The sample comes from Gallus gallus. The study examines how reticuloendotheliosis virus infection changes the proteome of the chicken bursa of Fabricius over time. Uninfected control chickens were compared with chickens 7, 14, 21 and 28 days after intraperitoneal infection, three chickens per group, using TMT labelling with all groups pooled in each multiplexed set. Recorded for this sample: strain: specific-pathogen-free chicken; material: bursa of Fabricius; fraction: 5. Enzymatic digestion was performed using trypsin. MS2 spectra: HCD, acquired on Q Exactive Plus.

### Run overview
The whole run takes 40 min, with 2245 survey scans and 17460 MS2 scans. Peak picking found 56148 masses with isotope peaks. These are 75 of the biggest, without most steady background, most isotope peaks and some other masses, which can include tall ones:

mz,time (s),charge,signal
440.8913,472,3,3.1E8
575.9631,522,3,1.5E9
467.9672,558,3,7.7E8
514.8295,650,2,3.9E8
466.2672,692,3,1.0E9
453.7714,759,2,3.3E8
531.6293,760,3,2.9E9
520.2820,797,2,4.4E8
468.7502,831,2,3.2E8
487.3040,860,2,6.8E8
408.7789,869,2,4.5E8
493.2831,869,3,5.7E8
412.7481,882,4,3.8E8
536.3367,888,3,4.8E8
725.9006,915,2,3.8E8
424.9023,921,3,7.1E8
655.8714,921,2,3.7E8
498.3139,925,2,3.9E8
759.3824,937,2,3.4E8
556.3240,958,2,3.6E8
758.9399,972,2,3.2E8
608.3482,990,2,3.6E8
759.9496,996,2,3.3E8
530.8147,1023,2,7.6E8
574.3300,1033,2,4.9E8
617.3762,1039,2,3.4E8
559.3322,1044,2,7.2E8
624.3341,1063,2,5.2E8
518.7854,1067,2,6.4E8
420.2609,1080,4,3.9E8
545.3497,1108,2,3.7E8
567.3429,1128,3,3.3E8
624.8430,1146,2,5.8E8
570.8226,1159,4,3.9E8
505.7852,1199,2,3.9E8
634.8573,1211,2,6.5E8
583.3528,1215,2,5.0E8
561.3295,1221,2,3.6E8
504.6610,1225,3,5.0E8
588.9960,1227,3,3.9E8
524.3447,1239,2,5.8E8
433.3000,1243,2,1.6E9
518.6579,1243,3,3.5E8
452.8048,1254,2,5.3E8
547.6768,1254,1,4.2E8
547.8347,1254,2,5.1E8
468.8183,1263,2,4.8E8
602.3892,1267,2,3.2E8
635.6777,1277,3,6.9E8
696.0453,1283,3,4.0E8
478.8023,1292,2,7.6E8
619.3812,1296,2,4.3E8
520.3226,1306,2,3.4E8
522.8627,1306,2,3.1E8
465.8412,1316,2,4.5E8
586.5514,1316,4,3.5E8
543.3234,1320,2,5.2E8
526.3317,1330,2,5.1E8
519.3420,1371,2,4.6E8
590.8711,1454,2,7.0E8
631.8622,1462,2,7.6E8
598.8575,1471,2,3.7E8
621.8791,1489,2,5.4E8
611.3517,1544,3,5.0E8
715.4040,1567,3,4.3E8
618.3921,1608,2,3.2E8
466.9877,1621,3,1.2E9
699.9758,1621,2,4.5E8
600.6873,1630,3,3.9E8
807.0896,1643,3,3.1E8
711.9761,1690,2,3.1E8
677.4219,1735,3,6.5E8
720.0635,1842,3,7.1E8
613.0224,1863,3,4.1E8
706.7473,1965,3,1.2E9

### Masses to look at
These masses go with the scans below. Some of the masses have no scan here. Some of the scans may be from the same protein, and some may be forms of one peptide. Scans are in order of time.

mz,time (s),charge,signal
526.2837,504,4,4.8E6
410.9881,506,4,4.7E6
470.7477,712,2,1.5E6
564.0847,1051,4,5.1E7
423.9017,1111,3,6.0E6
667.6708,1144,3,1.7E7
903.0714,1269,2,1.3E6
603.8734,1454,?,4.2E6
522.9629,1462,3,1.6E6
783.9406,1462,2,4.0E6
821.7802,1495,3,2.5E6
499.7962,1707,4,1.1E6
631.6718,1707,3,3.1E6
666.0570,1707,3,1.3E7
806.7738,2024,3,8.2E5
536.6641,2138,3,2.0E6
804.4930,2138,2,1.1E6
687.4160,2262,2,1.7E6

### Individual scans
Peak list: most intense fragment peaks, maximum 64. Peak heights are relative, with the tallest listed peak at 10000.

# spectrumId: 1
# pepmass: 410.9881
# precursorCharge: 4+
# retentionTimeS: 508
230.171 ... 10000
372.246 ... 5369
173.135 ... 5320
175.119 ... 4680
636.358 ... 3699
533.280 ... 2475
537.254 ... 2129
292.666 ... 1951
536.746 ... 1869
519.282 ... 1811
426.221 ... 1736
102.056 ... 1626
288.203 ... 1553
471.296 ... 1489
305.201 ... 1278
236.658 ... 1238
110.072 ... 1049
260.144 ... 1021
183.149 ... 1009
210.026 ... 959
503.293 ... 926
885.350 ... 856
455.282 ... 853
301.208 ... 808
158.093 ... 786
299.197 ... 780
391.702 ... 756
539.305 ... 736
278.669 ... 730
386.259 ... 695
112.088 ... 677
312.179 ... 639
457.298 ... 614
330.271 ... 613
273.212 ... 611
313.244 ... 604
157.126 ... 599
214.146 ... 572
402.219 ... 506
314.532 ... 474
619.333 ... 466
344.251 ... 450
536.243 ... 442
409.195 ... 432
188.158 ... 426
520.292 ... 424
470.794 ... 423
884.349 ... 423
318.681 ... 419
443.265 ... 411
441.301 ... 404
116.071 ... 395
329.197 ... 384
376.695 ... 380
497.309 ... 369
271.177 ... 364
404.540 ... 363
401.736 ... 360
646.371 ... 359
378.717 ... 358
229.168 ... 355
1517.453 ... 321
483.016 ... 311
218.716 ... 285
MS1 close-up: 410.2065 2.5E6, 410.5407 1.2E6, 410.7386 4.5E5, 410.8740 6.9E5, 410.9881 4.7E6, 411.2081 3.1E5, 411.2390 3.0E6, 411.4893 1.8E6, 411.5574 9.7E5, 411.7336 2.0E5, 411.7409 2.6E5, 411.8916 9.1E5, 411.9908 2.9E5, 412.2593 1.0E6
Best candidate: [TMT6plex]-AAM[Oxidation]EK[TMT6plex]PINHR (almost certain)
From: Dihydrofolate reductase (DHFR, P00378)
Fragment ions: 230.171 intact tag, 372.246 b_2, 175.119 y_1, 636.358 y_5, 519.282 b_3, 426.221 y_3, 102.056 imm E, 110.072 imm H, 503.293 b_5++, 455.282 b_3-CH4SO, 301.208 b_1, 158.093 y_1-NH3, 539.305 y_4, 112.088 imm R-NH3, 312.179 y_2, 273.212 a_1, 619.333 y_5-NH3, 344.251 a_2, 409.195 y_3-NH3, 318.681 y_5++, 497.309 y_6++

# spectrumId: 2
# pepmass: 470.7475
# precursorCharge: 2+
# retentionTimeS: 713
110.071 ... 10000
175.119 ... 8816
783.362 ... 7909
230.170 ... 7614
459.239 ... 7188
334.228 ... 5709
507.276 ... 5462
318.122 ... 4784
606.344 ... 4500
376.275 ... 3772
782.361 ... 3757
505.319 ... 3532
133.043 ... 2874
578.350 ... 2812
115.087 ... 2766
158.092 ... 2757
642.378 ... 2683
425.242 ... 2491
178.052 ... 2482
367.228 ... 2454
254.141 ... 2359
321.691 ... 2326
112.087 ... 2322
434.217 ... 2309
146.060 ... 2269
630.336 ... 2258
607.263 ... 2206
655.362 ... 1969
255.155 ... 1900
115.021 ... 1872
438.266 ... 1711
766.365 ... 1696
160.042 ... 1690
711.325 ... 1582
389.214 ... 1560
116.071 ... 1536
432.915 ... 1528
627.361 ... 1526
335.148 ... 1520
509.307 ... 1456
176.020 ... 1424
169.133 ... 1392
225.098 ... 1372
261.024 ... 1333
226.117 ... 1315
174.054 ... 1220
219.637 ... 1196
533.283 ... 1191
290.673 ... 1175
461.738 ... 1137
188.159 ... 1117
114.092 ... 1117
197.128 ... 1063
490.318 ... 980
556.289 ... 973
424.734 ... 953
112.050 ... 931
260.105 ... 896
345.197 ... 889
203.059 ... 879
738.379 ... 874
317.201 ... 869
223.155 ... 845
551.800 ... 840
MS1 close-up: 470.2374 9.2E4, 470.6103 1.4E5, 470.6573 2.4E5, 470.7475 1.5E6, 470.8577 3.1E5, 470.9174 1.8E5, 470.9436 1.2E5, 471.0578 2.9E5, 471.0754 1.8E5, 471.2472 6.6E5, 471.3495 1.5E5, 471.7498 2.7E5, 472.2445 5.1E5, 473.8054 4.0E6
Best candidate: unknown

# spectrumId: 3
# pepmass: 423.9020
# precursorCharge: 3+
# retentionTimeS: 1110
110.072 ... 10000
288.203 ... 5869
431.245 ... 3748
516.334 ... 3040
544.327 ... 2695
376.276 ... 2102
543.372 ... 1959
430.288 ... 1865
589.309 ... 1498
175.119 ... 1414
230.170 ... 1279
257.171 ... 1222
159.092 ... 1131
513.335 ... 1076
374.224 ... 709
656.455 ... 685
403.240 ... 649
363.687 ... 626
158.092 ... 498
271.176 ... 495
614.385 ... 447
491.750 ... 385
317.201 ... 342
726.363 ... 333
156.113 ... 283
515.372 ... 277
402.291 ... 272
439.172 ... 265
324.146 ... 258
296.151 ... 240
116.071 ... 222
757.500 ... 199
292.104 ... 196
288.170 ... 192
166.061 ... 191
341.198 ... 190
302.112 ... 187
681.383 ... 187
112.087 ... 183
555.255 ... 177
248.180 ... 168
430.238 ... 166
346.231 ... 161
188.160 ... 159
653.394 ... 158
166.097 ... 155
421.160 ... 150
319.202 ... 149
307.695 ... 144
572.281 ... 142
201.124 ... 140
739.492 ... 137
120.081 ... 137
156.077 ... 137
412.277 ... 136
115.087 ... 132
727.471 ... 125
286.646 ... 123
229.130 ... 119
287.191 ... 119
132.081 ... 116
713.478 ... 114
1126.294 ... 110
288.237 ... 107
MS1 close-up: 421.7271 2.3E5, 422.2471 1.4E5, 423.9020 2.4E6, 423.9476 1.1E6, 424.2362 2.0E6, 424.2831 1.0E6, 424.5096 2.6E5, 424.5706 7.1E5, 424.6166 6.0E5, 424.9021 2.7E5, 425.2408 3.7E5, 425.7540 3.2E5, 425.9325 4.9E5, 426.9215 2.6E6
Best candidate: [TMT6plex]-GSGIHWDLR (almost certain)
From: NADH dehydrogenase [ubiquinone] iron-sulfur protein 2, mitochondrial (NDUFS2, A0A8V1AEY5)
Fragment ions: 110.072 imm H, 288.203 y_2, 431.245 b_3, 516.334 a_4, 544.327 b_4, 589.309 y_4, 175.119 y_1, 230.170 intact tag, 159.092 imm W, 374.224 b_2, 363.687 y_5++, 158.092 y_1-NH3, 271.176 y_2-NH3, 491.750 b_7++, 726.363 y_5, 439.172 internal-HWD, 324.146 internal-HW, 296.151 internal-HW-CO, 341.198 b_5++, 302.112 internal-WD, 681.383 b_5, 112.087 imm R-NH3, 346.231 a_2, 653.394 a_5, 572.281 y_4-NH3, 286.646 y_4-NH3++, 287.191 b_1
Likely also present: [TMT6plex]-SLILTHK[TMT6plex], charge 3, m/z 423.95; its peaks: 376.276 y_1, 430.288 b_2, 513.335 y_2, 543.372 b_3, 614.385 y_3, 656.455 b_4, 727.471 y_4, 757.500 b_5

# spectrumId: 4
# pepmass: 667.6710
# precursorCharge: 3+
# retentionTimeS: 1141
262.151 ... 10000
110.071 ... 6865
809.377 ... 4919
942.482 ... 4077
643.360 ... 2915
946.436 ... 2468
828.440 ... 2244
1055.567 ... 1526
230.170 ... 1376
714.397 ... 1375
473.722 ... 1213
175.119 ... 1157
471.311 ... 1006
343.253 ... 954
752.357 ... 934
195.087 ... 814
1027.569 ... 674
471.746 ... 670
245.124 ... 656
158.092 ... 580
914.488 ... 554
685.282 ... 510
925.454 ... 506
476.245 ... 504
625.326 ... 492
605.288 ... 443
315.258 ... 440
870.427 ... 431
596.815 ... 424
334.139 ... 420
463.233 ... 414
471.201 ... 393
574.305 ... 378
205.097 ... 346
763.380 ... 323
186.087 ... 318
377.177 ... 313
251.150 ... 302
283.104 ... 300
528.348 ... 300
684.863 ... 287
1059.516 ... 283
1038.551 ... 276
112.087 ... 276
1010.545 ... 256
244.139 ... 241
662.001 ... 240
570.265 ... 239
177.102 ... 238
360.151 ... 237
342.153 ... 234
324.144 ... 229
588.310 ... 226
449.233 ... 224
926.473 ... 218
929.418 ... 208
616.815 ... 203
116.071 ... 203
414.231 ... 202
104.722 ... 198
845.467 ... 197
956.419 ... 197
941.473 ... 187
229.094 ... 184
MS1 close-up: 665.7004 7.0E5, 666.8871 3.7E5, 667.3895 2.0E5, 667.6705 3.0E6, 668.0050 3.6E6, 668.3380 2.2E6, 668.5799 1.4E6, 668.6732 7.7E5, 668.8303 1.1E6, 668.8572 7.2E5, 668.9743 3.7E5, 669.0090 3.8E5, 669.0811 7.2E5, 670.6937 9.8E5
Best candidate: [TMT6plex]-LQGDANNLHGFEVDSR (almost certain)
From: DNA-directed RNA polymerases I, II, and III subunit RPABC3 (POLR2H, E1BSD8)
Fragment ions: 262.151 y_2, 110.071 imm H, 809.377 y_7, 942.482 b_7, 643.360 b_4, 946.436 y_8, 828.440 b_6, 1055.567 b_8, 230.170 intact tag, 714.397 b_5, 473.722 y_8++, 175.119 y_1, 471.311 b_2, 343.253 b_1, 752.357 y_6, 195.087 internal-HG, 1027.569 a_8, 245.124 y_2-NH3, 158.092 y_1-NH3, 914.488 a_7, 925.454 b_7-NH3, 476.245 y_4, 625.326 b_10++, 605.288 y_5, 315.258 a_1, 870.427 b_14++, 596.815 b_9++, 334.139 internal-GFE, 471.201 internal-HGFE, 205.097 internal-GF, 763.380 b_12++, 186.087 internal-QG, 377.177 y_3, 251.150 internal-LH, 1059.516 y_9, 112.087 imm R-NH3, 244.139 y_2-H2O, 177.102 internal-GF-CO, 360.151 y_3-NH3, 342.153 internal-HGF, 929.418 y_8-NH3, 616.815 b_10-NH3++, 229.094 internal-NN

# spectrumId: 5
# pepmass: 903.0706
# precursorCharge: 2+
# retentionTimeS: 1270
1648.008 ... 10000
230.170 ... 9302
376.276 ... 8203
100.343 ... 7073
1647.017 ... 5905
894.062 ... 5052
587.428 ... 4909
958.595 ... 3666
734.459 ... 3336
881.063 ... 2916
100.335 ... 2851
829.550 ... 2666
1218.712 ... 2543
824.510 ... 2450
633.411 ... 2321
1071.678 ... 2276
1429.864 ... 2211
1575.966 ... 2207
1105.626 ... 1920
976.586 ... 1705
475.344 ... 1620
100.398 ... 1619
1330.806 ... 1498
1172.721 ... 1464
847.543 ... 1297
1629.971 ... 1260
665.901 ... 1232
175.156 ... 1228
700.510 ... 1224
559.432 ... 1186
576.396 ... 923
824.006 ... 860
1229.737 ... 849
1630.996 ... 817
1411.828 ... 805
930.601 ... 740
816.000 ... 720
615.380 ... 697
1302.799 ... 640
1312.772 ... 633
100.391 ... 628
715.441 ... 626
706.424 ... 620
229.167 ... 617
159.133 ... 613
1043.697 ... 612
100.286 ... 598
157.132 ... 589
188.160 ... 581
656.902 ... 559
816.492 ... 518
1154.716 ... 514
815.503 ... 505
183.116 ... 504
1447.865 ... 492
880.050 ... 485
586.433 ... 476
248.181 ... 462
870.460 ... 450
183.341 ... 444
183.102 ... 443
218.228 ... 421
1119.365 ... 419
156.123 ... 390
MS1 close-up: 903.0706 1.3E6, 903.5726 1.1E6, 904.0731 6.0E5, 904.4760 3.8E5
Best candidate: [TMT6plex]-K[TMT6plex]LEEITGTVK[TMT6plex] (almost certain)
From: Mitochondrial import inner membrane translocase subunit TIM44 (TIMM44, F1NU71)
Fragment ions: 230.170 intact tag, 376.276 y_1, 894.062 p-H2O++, 587.428 b_1, 958.595 b_4, 734.459 y_5, 829.550 b_3, 1218.712 y_9, 633.411 y_4, 1071.678 b_5, 1429.864 b_9, 1105.626 y_8, 976.586 y_7, 475.344 y_2, 1330.806 b_8, 1172.721 b_6, 847.543 y_6, 665.901 b_8++, 700.510 b_2, 559.432 a_1, 576.396 y_3, 1229.737 b_7, 930.601 a_4, 615.380 b_7++, 1302.799 a_8, 715.441 b_9++, 706.424 b_9-H2O++, 656.902 b_8-H2O++, 1154.716 b_6-H2O

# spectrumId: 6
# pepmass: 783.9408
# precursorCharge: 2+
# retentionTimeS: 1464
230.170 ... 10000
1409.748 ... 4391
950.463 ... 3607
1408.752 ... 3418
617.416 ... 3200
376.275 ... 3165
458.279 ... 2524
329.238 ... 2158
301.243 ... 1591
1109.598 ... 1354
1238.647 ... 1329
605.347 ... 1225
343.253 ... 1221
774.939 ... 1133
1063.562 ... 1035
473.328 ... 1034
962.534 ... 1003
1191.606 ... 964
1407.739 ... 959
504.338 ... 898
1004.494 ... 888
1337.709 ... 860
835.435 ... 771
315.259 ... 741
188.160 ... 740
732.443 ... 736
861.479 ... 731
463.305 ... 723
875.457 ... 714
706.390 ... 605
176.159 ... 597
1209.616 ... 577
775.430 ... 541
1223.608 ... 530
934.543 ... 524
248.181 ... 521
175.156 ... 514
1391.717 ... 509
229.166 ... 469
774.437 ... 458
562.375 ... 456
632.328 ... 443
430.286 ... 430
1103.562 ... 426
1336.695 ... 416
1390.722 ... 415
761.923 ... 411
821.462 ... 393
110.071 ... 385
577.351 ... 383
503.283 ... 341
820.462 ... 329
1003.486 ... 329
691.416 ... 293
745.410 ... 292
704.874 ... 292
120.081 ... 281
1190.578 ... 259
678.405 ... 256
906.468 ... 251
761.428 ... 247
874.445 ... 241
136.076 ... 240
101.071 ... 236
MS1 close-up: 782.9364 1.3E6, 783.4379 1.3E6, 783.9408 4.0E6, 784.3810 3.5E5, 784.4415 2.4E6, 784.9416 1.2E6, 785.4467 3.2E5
Best candidate: [TMT6plex]-VEFTEDLQK[TMT6plex] (almost certain)
From: Protein phosphatase 1 regulatory subunit 19 (URI1, A0A8V0ZSX9)
Fragment ions: 230.170 intact tag, 950.463 b_6, 617.416 y_3, 376.275 y_1, 458.279 b_2, 329.238 b_1, 301.243 a_1, 1109.598 y_7, 1238.647 y_8, 605.347 b_3, 774.939 p-H2O++, 962.534 y_6, 1191.606 b_8, 835.435 b_5, 732.443 y_4, 861.479 y_5, 706.390 b_4, 775.430 p-NH3++, 430.286 a_2, 577.351 a_3, 120.081 imm F, 678.405 a_4, 101.071 imm Q

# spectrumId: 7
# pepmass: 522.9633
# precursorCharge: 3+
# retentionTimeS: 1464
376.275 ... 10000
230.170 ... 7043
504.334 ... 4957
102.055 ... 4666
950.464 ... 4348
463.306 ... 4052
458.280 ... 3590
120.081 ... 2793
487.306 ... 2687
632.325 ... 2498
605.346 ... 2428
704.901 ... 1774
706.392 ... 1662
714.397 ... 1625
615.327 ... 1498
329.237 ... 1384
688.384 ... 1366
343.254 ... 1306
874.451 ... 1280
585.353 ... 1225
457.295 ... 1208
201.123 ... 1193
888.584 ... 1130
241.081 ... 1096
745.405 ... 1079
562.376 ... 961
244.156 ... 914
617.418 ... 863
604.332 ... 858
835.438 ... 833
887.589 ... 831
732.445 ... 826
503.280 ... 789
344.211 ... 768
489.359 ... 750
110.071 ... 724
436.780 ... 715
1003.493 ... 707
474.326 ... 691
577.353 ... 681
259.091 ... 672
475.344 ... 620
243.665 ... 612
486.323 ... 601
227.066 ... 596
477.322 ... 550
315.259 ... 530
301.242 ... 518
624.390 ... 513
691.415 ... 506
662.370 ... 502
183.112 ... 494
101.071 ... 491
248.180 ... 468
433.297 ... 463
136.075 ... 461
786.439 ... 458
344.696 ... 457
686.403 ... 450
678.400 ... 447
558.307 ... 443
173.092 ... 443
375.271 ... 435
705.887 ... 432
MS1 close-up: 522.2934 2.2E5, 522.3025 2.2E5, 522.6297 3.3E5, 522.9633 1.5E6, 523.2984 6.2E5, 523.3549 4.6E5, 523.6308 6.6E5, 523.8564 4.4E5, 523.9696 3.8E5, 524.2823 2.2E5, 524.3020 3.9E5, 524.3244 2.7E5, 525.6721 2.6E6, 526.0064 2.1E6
Same neutral mass as scan 6, at another charge and at about the same time. The peaks in common include that scan's b_2, b_3, b_4, b_5, b_6, y_1, y_3 and y_4.
Best candidate: [TMT6plex]-VEFTEDLQK[TMT6plex] (almost certain)
From: Protein phosphatase 1 regulatory subunit 19 (URI1, A0A8V0ZSX9)
Fragment ions: 376.275 y_1, 230.170 intact tag, 504.334 y_2, 102.055 imm E, 950.464 b_6, 458.280 b_2, 120.081 imm F, 487.306 y_2-NH3, 605.346 b_3, 706.392 b_4, 329.237 b_1, 688.384 b_4-H2O, 244.156 y_2-NH3++, 617.418 y_3, 835.438 b_5, 732.445 y_4, 577.353 a_3, 486.323 y_2-H2O, 301.242 a_1, 101.071 imm Q, 678.400 a_4

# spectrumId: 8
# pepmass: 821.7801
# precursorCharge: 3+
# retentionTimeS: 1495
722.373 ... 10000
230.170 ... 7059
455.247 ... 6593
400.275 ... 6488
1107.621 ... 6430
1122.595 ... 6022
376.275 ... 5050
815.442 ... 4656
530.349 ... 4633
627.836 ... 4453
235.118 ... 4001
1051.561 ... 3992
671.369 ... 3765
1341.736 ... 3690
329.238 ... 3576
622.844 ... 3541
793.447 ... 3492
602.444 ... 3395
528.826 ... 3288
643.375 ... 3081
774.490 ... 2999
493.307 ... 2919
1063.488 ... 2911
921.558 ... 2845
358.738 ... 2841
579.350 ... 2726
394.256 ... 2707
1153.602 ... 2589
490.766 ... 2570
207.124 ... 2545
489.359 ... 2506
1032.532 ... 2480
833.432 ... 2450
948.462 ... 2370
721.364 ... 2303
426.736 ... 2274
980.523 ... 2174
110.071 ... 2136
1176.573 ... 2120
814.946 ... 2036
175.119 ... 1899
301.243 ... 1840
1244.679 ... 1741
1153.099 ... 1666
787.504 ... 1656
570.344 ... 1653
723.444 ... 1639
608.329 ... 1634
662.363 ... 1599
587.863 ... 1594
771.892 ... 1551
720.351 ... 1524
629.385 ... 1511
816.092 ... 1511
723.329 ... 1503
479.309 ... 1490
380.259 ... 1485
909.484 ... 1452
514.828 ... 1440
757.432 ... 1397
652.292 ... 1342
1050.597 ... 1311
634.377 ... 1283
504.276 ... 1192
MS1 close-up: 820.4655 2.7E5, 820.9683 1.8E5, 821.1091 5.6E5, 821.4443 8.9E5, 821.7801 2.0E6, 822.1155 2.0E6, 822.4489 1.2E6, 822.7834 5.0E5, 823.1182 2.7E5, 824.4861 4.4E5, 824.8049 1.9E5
Best candidate: [TMT6plex]-VAPPEEGAAAPHGEFGDIIK[TMT6plex] (almost certain)
From: Utrophin (UTRN, A0A8V0XEV5)
Fragment ions: 230.170 intact tag, 400.275 b_2, 1107.621 y_8, 1122.595 b_10, 376.275 y_1, 1051.561 b_9, 671.369 y_10++, 1341.736 y_10, 329.238 b_1, 622.844 y_9++, 602.444 y_3, 774.490 y_5, 921.558 y_6, 489.359 y_2, 1032.532 y_18++, 980.523 b_8, 110.071 imm H, 301.243 a_1, 1244.679 y_9, 662.363 y_10-H2O++, 771.892 b_14++, 909.484 b_7, 1050.597 y_7

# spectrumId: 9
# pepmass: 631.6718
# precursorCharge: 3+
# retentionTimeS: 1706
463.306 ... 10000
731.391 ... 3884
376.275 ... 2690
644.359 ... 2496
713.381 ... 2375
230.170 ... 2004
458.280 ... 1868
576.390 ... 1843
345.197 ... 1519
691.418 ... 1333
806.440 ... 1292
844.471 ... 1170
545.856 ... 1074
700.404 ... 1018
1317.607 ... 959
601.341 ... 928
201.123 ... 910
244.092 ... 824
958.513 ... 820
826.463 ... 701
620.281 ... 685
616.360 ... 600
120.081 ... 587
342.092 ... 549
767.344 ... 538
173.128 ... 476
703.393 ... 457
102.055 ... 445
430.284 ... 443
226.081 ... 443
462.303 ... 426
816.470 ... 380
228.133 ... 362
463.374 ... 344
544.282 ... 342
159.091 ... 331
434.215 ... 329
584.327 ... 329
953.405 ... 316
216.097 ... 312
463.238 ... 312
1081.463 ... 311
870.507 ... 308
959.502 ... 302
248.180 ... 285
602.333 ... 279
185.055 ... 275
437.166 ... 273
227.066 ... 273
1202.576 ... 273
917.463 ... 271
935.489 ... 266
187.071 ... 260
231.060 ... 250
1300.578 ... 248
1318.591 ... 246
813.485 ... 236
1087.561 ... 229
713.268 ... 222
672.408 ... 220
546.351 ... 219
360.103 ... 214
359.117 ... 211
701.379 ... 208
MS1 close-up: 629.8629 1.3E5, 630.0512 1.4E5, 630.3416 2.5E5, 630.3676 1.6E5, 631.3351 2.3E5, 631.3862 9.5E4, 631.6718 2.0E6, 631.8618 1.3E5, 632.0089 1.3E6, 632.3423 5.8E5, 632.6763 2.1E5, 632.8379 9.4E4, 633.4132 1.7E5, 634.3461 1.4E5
Best candidate: [TMT6plex]-DLWSLNEDDISK[TMT6plex] (almost certain)
From: ATP binding cassette subfamily C member 3 (ABCC3, F1NM51)
Fragment ions: 463.306 y_2, 731.391 b_4, 376.275 y_1, 644.359 b_3, 713.381 b_4-H2O, 230.170 intact tag, 458.280 b_2, 576.390 y_3, 345.197 b_1, 691.418 y_4, 806.440 y_5, 844.471 b_5, 1317.607 b_9, 201.123 internal-SL, 244.092 internal-NE, 958.513 b_6, 826.463 b_5-H2O, 616.360 a_3, 342.092 internal-EDD-H2O, 173.128 internal-SL-CO, 703.393 a_4, 102.055 imm E, 430.284 a_2, 226.081 internal-NE-H2O, 228.133 internal-LN, 159.091 imm W, 216.097 internal-NE-CO, 1202.576 b_8, 917.463 y_6-H2O, 935.489 y_6, 231.060 internal-DD, 1300.578 b_9-NH3, 1087.561 b_7, 360.103 internal-EDD, 359.117 internal-NED

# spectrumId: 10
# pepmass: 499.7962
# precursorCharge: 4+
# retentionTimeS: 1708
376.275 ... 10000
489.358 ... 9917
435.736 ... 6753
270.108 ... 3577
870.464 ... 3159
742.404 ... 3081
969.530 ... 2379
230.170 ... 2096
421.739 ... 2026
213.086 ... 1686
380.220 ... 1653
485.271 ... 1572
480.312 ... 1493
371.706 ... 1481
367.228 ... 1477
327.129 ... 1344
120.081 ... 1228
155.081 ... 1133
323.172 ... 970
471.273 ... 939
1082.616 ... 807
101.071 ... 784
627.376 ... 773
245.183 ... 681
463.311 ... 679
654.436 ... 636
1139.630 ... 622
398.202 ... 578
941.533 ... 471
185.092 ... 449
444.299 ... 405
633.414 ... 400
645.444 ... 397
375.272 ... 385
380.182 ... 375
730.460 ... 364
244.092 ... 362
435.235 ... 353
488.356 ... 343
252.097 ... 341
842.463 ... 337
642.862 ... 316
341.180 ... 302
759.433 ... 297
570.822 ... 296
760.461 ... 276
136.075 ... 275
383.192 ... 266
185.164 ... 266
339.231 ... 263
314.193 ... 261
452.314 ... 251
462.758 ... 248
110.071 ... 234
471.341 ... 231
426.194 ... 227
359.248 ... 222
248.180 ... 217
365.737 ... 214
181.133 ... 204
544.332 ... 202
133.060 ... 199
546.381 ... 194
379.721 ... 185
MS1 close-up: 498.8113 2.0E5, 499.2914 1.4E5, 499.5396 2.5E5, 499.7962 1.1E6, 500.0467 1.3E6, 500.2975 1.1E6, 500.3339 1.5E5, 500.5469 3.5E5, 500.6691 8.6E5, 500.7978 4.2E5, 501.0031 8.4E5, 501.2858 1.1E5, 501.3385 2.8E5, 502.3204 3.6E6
Best candidate: [TMT6plex]-HIFDQVIGPDGVLK[TMT6plex] (almost certain)
From: ATP binding cassette subfamily C member 3 (ABCC3, F1NM51)
Fragment ions: 376.275 y_1, 489.358 y_2, 435.736 b_5++, 270.108 internal-GPD, 870.464 b_5, 742.404 b_4, 969.530 b_6, 230.170 intact tag, 213.086 internal-PD, 485.271 b_6++, 480.312 b_2, 371.706 b_4++, 367.228 b_1, 327.129 internal-GPDG, 120.081 imm F, 155.081 internal-GP, 1082.616 b_7, 101.071 imm Q, 627.376 b_3, 245.183 y_2++, 1139.630 b_8, 941.533 a_6, 185.092 internal-PD-CO, 645.444 y_4, 244.092 internal-DQ, 383.192 internal-IGPD, 339.231 a_1, 314.193 b_3++, 452.314 a_2, 110.071 imm H, 359.248 y_1-NH3

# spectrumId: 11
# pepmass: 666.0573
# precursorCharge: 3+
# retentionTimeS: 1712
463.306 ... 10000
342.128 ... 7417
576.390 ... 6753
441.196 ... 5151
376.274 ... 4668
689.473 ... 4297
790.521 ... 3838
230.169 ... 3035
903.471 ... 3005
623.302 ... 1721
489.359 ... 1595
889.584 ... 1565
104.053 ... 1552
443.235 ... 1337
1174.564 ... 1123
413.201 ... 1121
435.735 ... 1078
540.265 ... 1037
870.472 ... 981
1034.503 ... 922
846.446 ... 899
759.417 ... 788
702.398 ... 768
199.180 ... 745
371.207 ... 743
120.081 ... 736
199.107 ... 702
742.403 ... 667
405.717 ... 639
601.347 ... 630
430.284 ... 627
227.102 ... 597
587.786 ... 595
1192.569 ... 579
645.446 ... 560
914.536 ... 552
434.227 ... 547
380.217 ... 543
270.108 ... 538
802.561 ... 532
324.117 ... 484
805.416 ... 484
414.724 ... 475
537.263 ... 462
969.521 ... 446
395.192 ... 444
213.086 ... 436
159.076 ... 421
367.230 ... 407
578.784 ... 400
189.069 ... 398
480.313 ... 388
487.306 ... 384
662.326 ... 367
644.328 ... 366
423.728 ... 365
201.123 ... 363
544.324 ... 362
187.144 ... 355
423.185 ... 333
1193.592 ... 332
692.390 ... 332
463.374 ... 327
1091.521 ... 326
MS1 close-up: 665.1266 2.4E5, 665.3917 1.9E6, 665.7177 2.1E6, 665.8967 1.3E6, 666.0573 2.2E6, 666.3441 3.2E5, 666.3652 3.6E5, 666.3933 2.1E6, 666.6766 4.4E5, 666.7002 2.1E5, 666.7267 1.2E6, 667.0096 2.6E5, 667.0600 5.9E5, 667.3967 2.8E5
Same neutral mass as scan 10, at another charge and at about the same time. Recurring here: scan 10's b_2, b_4, b_5, b_5++, b_6, y_1, y_2 and y_4.
Best candidate: [TMT6plex]-HIFDQVIGPDGVLK[TMT6plex] (highly likely)
From: ATP binding cassette subfamily C member 3 (ABCC3, F1NM51)
Fragment ions: 376.274 y_1, 230.169 intact tag, 489.359 y_2, 435.735 b_5++, 870.472 b_5, 120.081 imm F, 742.403 b_4, 645.446 y_4, 914.536 y_7, 969.521 b_6, 367.230 b_1, 480.313 b_2

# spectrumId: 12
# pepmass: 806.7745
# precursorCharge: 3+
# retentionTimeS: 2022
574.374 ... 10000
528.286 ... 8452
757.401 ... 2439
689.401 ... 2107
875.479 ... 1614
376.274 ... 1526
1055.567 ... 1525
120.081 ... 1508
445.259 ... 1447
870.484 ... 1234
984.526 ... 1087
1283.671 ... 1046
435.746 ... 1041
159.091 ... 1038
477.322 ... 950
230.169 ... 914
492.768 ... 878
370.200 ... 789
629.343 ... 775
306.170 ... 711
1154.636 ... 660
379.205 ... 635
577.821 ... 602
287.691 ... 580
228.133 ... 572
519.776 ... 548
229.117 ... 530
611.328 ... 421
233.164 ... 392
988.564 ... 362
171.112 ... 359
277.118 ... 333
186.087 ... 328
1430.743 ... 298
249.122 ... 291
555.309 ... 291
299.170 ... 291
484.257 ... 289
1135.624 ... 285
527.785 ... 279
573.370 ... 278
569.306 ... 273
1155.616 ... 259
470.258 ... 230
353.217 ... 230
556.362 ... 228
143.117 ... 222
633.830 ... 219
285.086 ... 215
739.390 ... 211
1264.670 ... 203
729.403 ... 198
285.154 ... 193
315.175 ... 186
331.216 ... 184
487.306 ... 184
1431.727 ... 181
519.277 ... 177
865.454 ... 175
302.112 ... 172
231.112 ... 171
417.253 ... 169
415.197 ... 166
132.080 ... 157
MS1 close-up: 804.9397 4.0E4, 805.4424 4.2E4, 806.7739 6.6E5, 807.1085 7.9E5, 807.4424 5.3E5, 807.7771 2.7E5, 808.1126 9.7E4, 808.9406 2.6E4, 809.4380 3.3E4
Best candidate: [TMT6plex]-TNPSQLNAVEFLWDPTK[TMT6plex] (almost certain)
From: a variant or close relative of Transcription factor CP2 (TFCP2, Q7T2U9)
Fragment ions: 574.374 y_3, 757.401 b_5, 689.401 y_4, 875.479 y_5, 376.274 y_1, 1055.567 b_8, 120.081 imm F, 445.259 b_2, 870.484 b_6, 984.526 b_7, 1283.671 b_10, 159.091 imm W, 477.322 y_2, 230.169 intact tag, 629.343 b_4, 1154.636 b_9, 287.691 y_3++, 228.133 internal-LN, 229.117 internal-VE, 611.328 b_4-H2O, 988.564 y_6, 171.112 internal-AV, 277.118 internal-EF, 186.087 internal-NA, 1430.743 b_11, 249.122 internal-EF-CO, 299.170 internal-LNA, 1135.624 y_7, 556.362 y_3-H2O, 143.117 internal-AV-CO, 739.390 b_5-H2O, 1264.670 y_8, 729.403 a_5, 285.154 internal-NAV, 331.216 b_1, 302.112 internal-WD, 415.197 internal-LWD

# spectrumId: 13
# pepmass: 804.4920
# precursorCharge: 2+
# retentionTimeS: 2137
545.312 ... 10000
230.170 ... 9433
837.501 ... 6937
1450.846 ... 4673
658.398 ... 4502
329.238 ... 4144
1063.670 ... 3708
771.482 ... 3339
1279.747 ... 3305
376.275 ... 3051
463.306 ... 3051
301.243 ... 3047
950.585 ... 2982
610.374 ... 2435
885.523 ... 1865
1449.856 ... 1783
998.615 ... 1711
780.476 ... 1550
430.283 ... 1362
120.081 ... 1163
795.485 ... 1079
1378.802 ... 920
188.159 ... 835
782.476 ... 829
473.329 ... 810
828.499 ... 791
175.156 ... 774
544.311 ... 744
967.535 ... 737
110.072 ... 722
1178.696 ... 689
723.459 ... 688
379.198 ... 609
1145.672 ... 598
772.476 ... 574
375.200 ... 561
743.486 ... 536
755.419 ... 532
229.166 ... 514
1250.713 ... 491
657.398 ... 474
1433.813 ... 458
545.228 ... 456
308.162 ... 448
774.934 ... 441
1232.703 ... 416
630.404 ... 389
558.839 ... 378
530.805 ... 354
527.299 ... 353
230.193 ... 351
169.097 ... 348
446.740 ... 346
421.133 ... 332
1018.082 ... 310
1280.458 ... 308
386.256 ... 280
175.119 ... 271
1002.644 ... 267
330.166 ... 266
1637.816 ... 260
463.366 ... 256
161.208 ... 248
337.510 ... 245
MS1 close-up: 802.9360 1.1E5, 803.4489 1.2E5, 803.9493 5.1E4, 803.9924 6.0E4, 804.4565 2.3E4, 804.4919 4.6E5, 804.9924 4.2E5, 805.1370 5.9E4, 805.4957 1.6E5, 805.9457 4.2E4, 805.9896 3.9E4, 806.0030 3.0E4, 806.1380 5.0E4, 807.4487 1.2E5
Best candidate: [TMT6plex]-VTDLIGGLFSK[TMT6plex] (almost certain)
From: Mitochondrial import inner membrane translocase subunit TIM44 (TIMM44, F1NU71)
Fragment ions: 545.312 b_3, 230.170 intact tag, 837.501 y_6, 658.398 b_4, 329.238 b_1, 1063.670 y_8, 771.482 b_5, 1279.747 y_10, 376.275 y_1, 463.306 y_2, 301.243 a_1, 950.585 y_7, 610.374 y_3, 885.523 b_7, 998.615 b_8, 780.476 y_5, 430.283 b_2, 120.081 imm F, 795.485 p-H2O++, 828.499 b_6, 1178.696 y_9, 723.459 y_4, 1145.672 b_9, 375.200 internal-GGLF, 743.486 a_5, 1232.703 b_10, 630.404 a_4, 527.299 b_3-H2O, 330.166 internal-TDL

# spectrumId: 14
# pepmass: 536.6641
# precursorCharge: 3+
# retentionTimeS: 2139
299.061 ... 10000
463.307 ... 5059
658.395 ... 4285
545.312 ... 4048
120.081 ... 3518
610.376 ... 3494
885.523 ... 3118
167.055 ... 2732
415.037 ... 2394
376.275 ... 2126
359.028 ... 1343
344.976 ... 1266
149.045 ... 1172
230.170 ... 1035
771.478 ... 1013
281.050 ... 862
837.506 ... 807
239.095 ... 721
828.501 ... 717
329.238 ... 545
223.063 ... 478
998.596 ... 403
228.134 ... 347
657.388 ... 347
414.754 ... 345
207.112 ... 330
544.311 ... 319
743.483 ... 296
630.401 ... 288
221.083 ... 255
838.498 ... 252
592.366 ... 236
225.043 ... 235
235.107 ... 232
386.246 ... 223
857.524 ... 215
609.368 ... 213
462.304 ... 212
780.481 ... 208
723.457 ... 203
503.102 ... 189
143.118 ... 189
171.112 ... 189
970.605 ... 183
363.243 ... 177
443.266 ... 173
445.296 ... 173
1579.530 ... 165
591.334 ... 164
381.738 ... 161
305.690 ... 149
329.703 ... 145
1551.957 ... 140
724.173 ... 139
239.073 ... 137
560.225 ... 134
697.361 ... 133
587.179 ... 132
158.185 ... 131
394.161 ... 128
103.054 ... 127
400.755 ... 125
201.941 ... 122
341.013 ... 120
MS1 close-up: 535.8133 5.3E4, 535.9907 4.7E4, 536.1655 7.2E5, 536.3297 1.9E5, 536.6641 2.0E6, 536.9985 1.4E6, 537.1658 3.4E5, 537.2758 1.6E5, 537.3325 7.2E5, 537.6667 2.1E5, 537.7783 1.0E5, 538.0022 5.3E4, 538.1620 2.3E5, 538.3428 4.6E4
The same neutral mass as scan 13, in a different charge state and at about the same time. Recurring here: scan 13's b_6, b_7, y_1, y_2, y_3, y_4, y_5 and y_6.
Best candidate: [TMT6plex]-VTDLIGGLFSK[TMT6plex] (almost certain)
From: Mitochondrial import inner membrane translocase subunit TIM44 (TIMM44, F1NU71)
Fragment ions: 463.307 y_2, 658.395 b_4, 545.312 b_3, 120.081 imm F, 610.376 y_3, 885.523 b_7, 376.275 y_1, 230.170 intact tag, 771.478 b_5, 837.506 y_6, 828.501 b_6, 329.238 b_1, 228.134 internal-IGG, 207.112 internal-FS-CO, 743.483 a_5, 630.401 a_4, 592.366 y_3-H2O, 235.107 internal-FS, 857.524 a_7, 780.481 y_5, 723.457 y_4, 143.118 internal-IG-CO, 171.112 internal-IG, 445.296 y_2-H2O, 381.738 y_5-H2O++, 305.690 y_3++

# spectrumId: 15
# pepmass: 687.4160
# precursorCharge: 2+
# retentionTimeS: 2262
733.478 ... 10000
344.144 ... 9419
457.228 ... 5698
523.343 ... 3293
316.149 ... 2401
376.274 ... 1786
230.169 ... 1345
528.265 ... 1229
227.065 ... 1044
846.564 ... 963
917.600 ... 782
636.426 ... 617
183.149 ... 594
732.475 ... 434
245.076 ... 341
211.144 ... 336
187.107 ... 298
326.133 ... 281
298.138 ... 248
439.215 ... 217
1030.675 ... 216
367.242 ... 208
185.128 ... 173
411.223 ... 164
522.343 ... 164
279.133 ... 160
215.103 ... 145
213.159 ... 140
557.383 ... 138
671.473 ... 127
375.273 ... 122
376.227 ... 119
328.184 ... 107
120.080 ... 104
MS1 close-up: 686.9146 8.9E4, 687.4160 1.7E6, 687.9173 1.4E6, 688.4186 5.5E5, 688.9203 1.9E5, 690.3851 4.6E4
Best candidate: [Acetyl]-SDVLALPIFK[TMT6plex] (almost certain)
From: Transcription factor CP2 (TFCP2, Q7T2U9)
Fragment ions: 733.478 y_4, 344.144 b_3, 457.228 b_4, 523.343 y_2, 316.149 a_3, 376.274 y_1, 230.169 intact tag, 528.265 b_5, 227.065 b_2-H2O, 846.564 y_5, 917.600 y_6, 636.426 y_3, 183.149 internal-LP-CO, 245.076 b_2, 211.144 internal-LP, 187.107 internal-DV-CO, 326.133 b_3-H2O, 439.215 b_4-H2O, 1030.675 y_7, 185.128 internal-LA, 215.103 internal-DV, 213.159 internal-VL, 328.184 internal-DVL, 120.080 imm F

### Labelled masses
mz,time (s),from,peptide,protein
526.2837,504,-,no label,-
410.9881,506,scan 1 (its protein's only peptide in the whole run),[TMT6plex]-AAM[Oxidation]EK[TMT6plex]PINHR,DHFR (rests on one peptide)
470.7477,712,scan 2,no label,-
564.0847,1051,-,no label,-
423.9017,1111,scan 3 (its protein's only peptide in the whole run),[TMT6plex]-GSGIHWDLR,NDUFS2 (rests on one peptide)
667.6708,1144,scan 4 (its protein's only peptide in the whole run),[TMT6plex]-LQGDANNLHGFEVDSR,POLR2H (rests on one peptide)
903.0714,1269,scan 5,[TMT6plex]-K[TMT6plex]LEEITGTVK[TMT6plex],TIMM44
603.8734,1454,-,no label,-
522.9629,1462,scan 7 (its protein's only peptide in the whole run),[TMT6plex]-VEFTEDLQK[TMT6plex],URI1 (rests on one peptide)
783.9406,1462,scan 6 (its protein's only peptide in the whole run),[TMT6plex]-VEFTEDLQK[TMT6plex],URI1 (rests on one peptide)
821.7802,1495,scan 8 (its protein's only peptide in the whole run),[TMT6plex]-VAPPEEGAAAPHGEFGDIIK[TMT6plex],UTRN (rests on one peptide)
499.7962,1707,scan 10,[TMT6plex]-HIFDQVIGPDGVLK[TMT6plex],ABCC3
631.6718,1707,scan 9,[TMT6plex]-DLWSLNEDDISK[TMT6plex],ABCC3
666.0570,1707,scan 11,[TMT6plex]-HIFDQVIGPDGVLK[TMT6plex],ABCC3
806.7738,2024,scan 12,[TMT6plex]-TNPSQLNAVEFLWDPTK[TMT6plex],a variant or close relative of TFCP2
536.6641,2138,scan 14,[TMT6plex]-VTDLIGGLFSK[TMT6plex],TIMM44
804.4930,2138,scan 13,[TMT6plex]-VTDLIGGLFSK[TMT6plex],TIMM44
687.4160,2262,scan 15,[Acetyl]-SDVLALPIFK[TMT6plex],TFCP2

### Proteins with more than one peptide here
- Scans 5, 13 and 14: 2 peptides of Mitochondrial import inner membrane translocase subunit TIM44 (TIMM44, F1NU71). These scans cover residues 120-129 and 282-292 of its 451 residues.
- Scans 9, 10 and 11: 2 peptides of ATP binding cassette subfamily C member 3 (ABCC3, F1NM51). These scans cover residues 234-245 and 792-805 of its 1529 residues.
- Scans 12 and 15: 2 peptides of Transcription factor CP2 (TFCP2, Q7T2U9) or of its close relatives.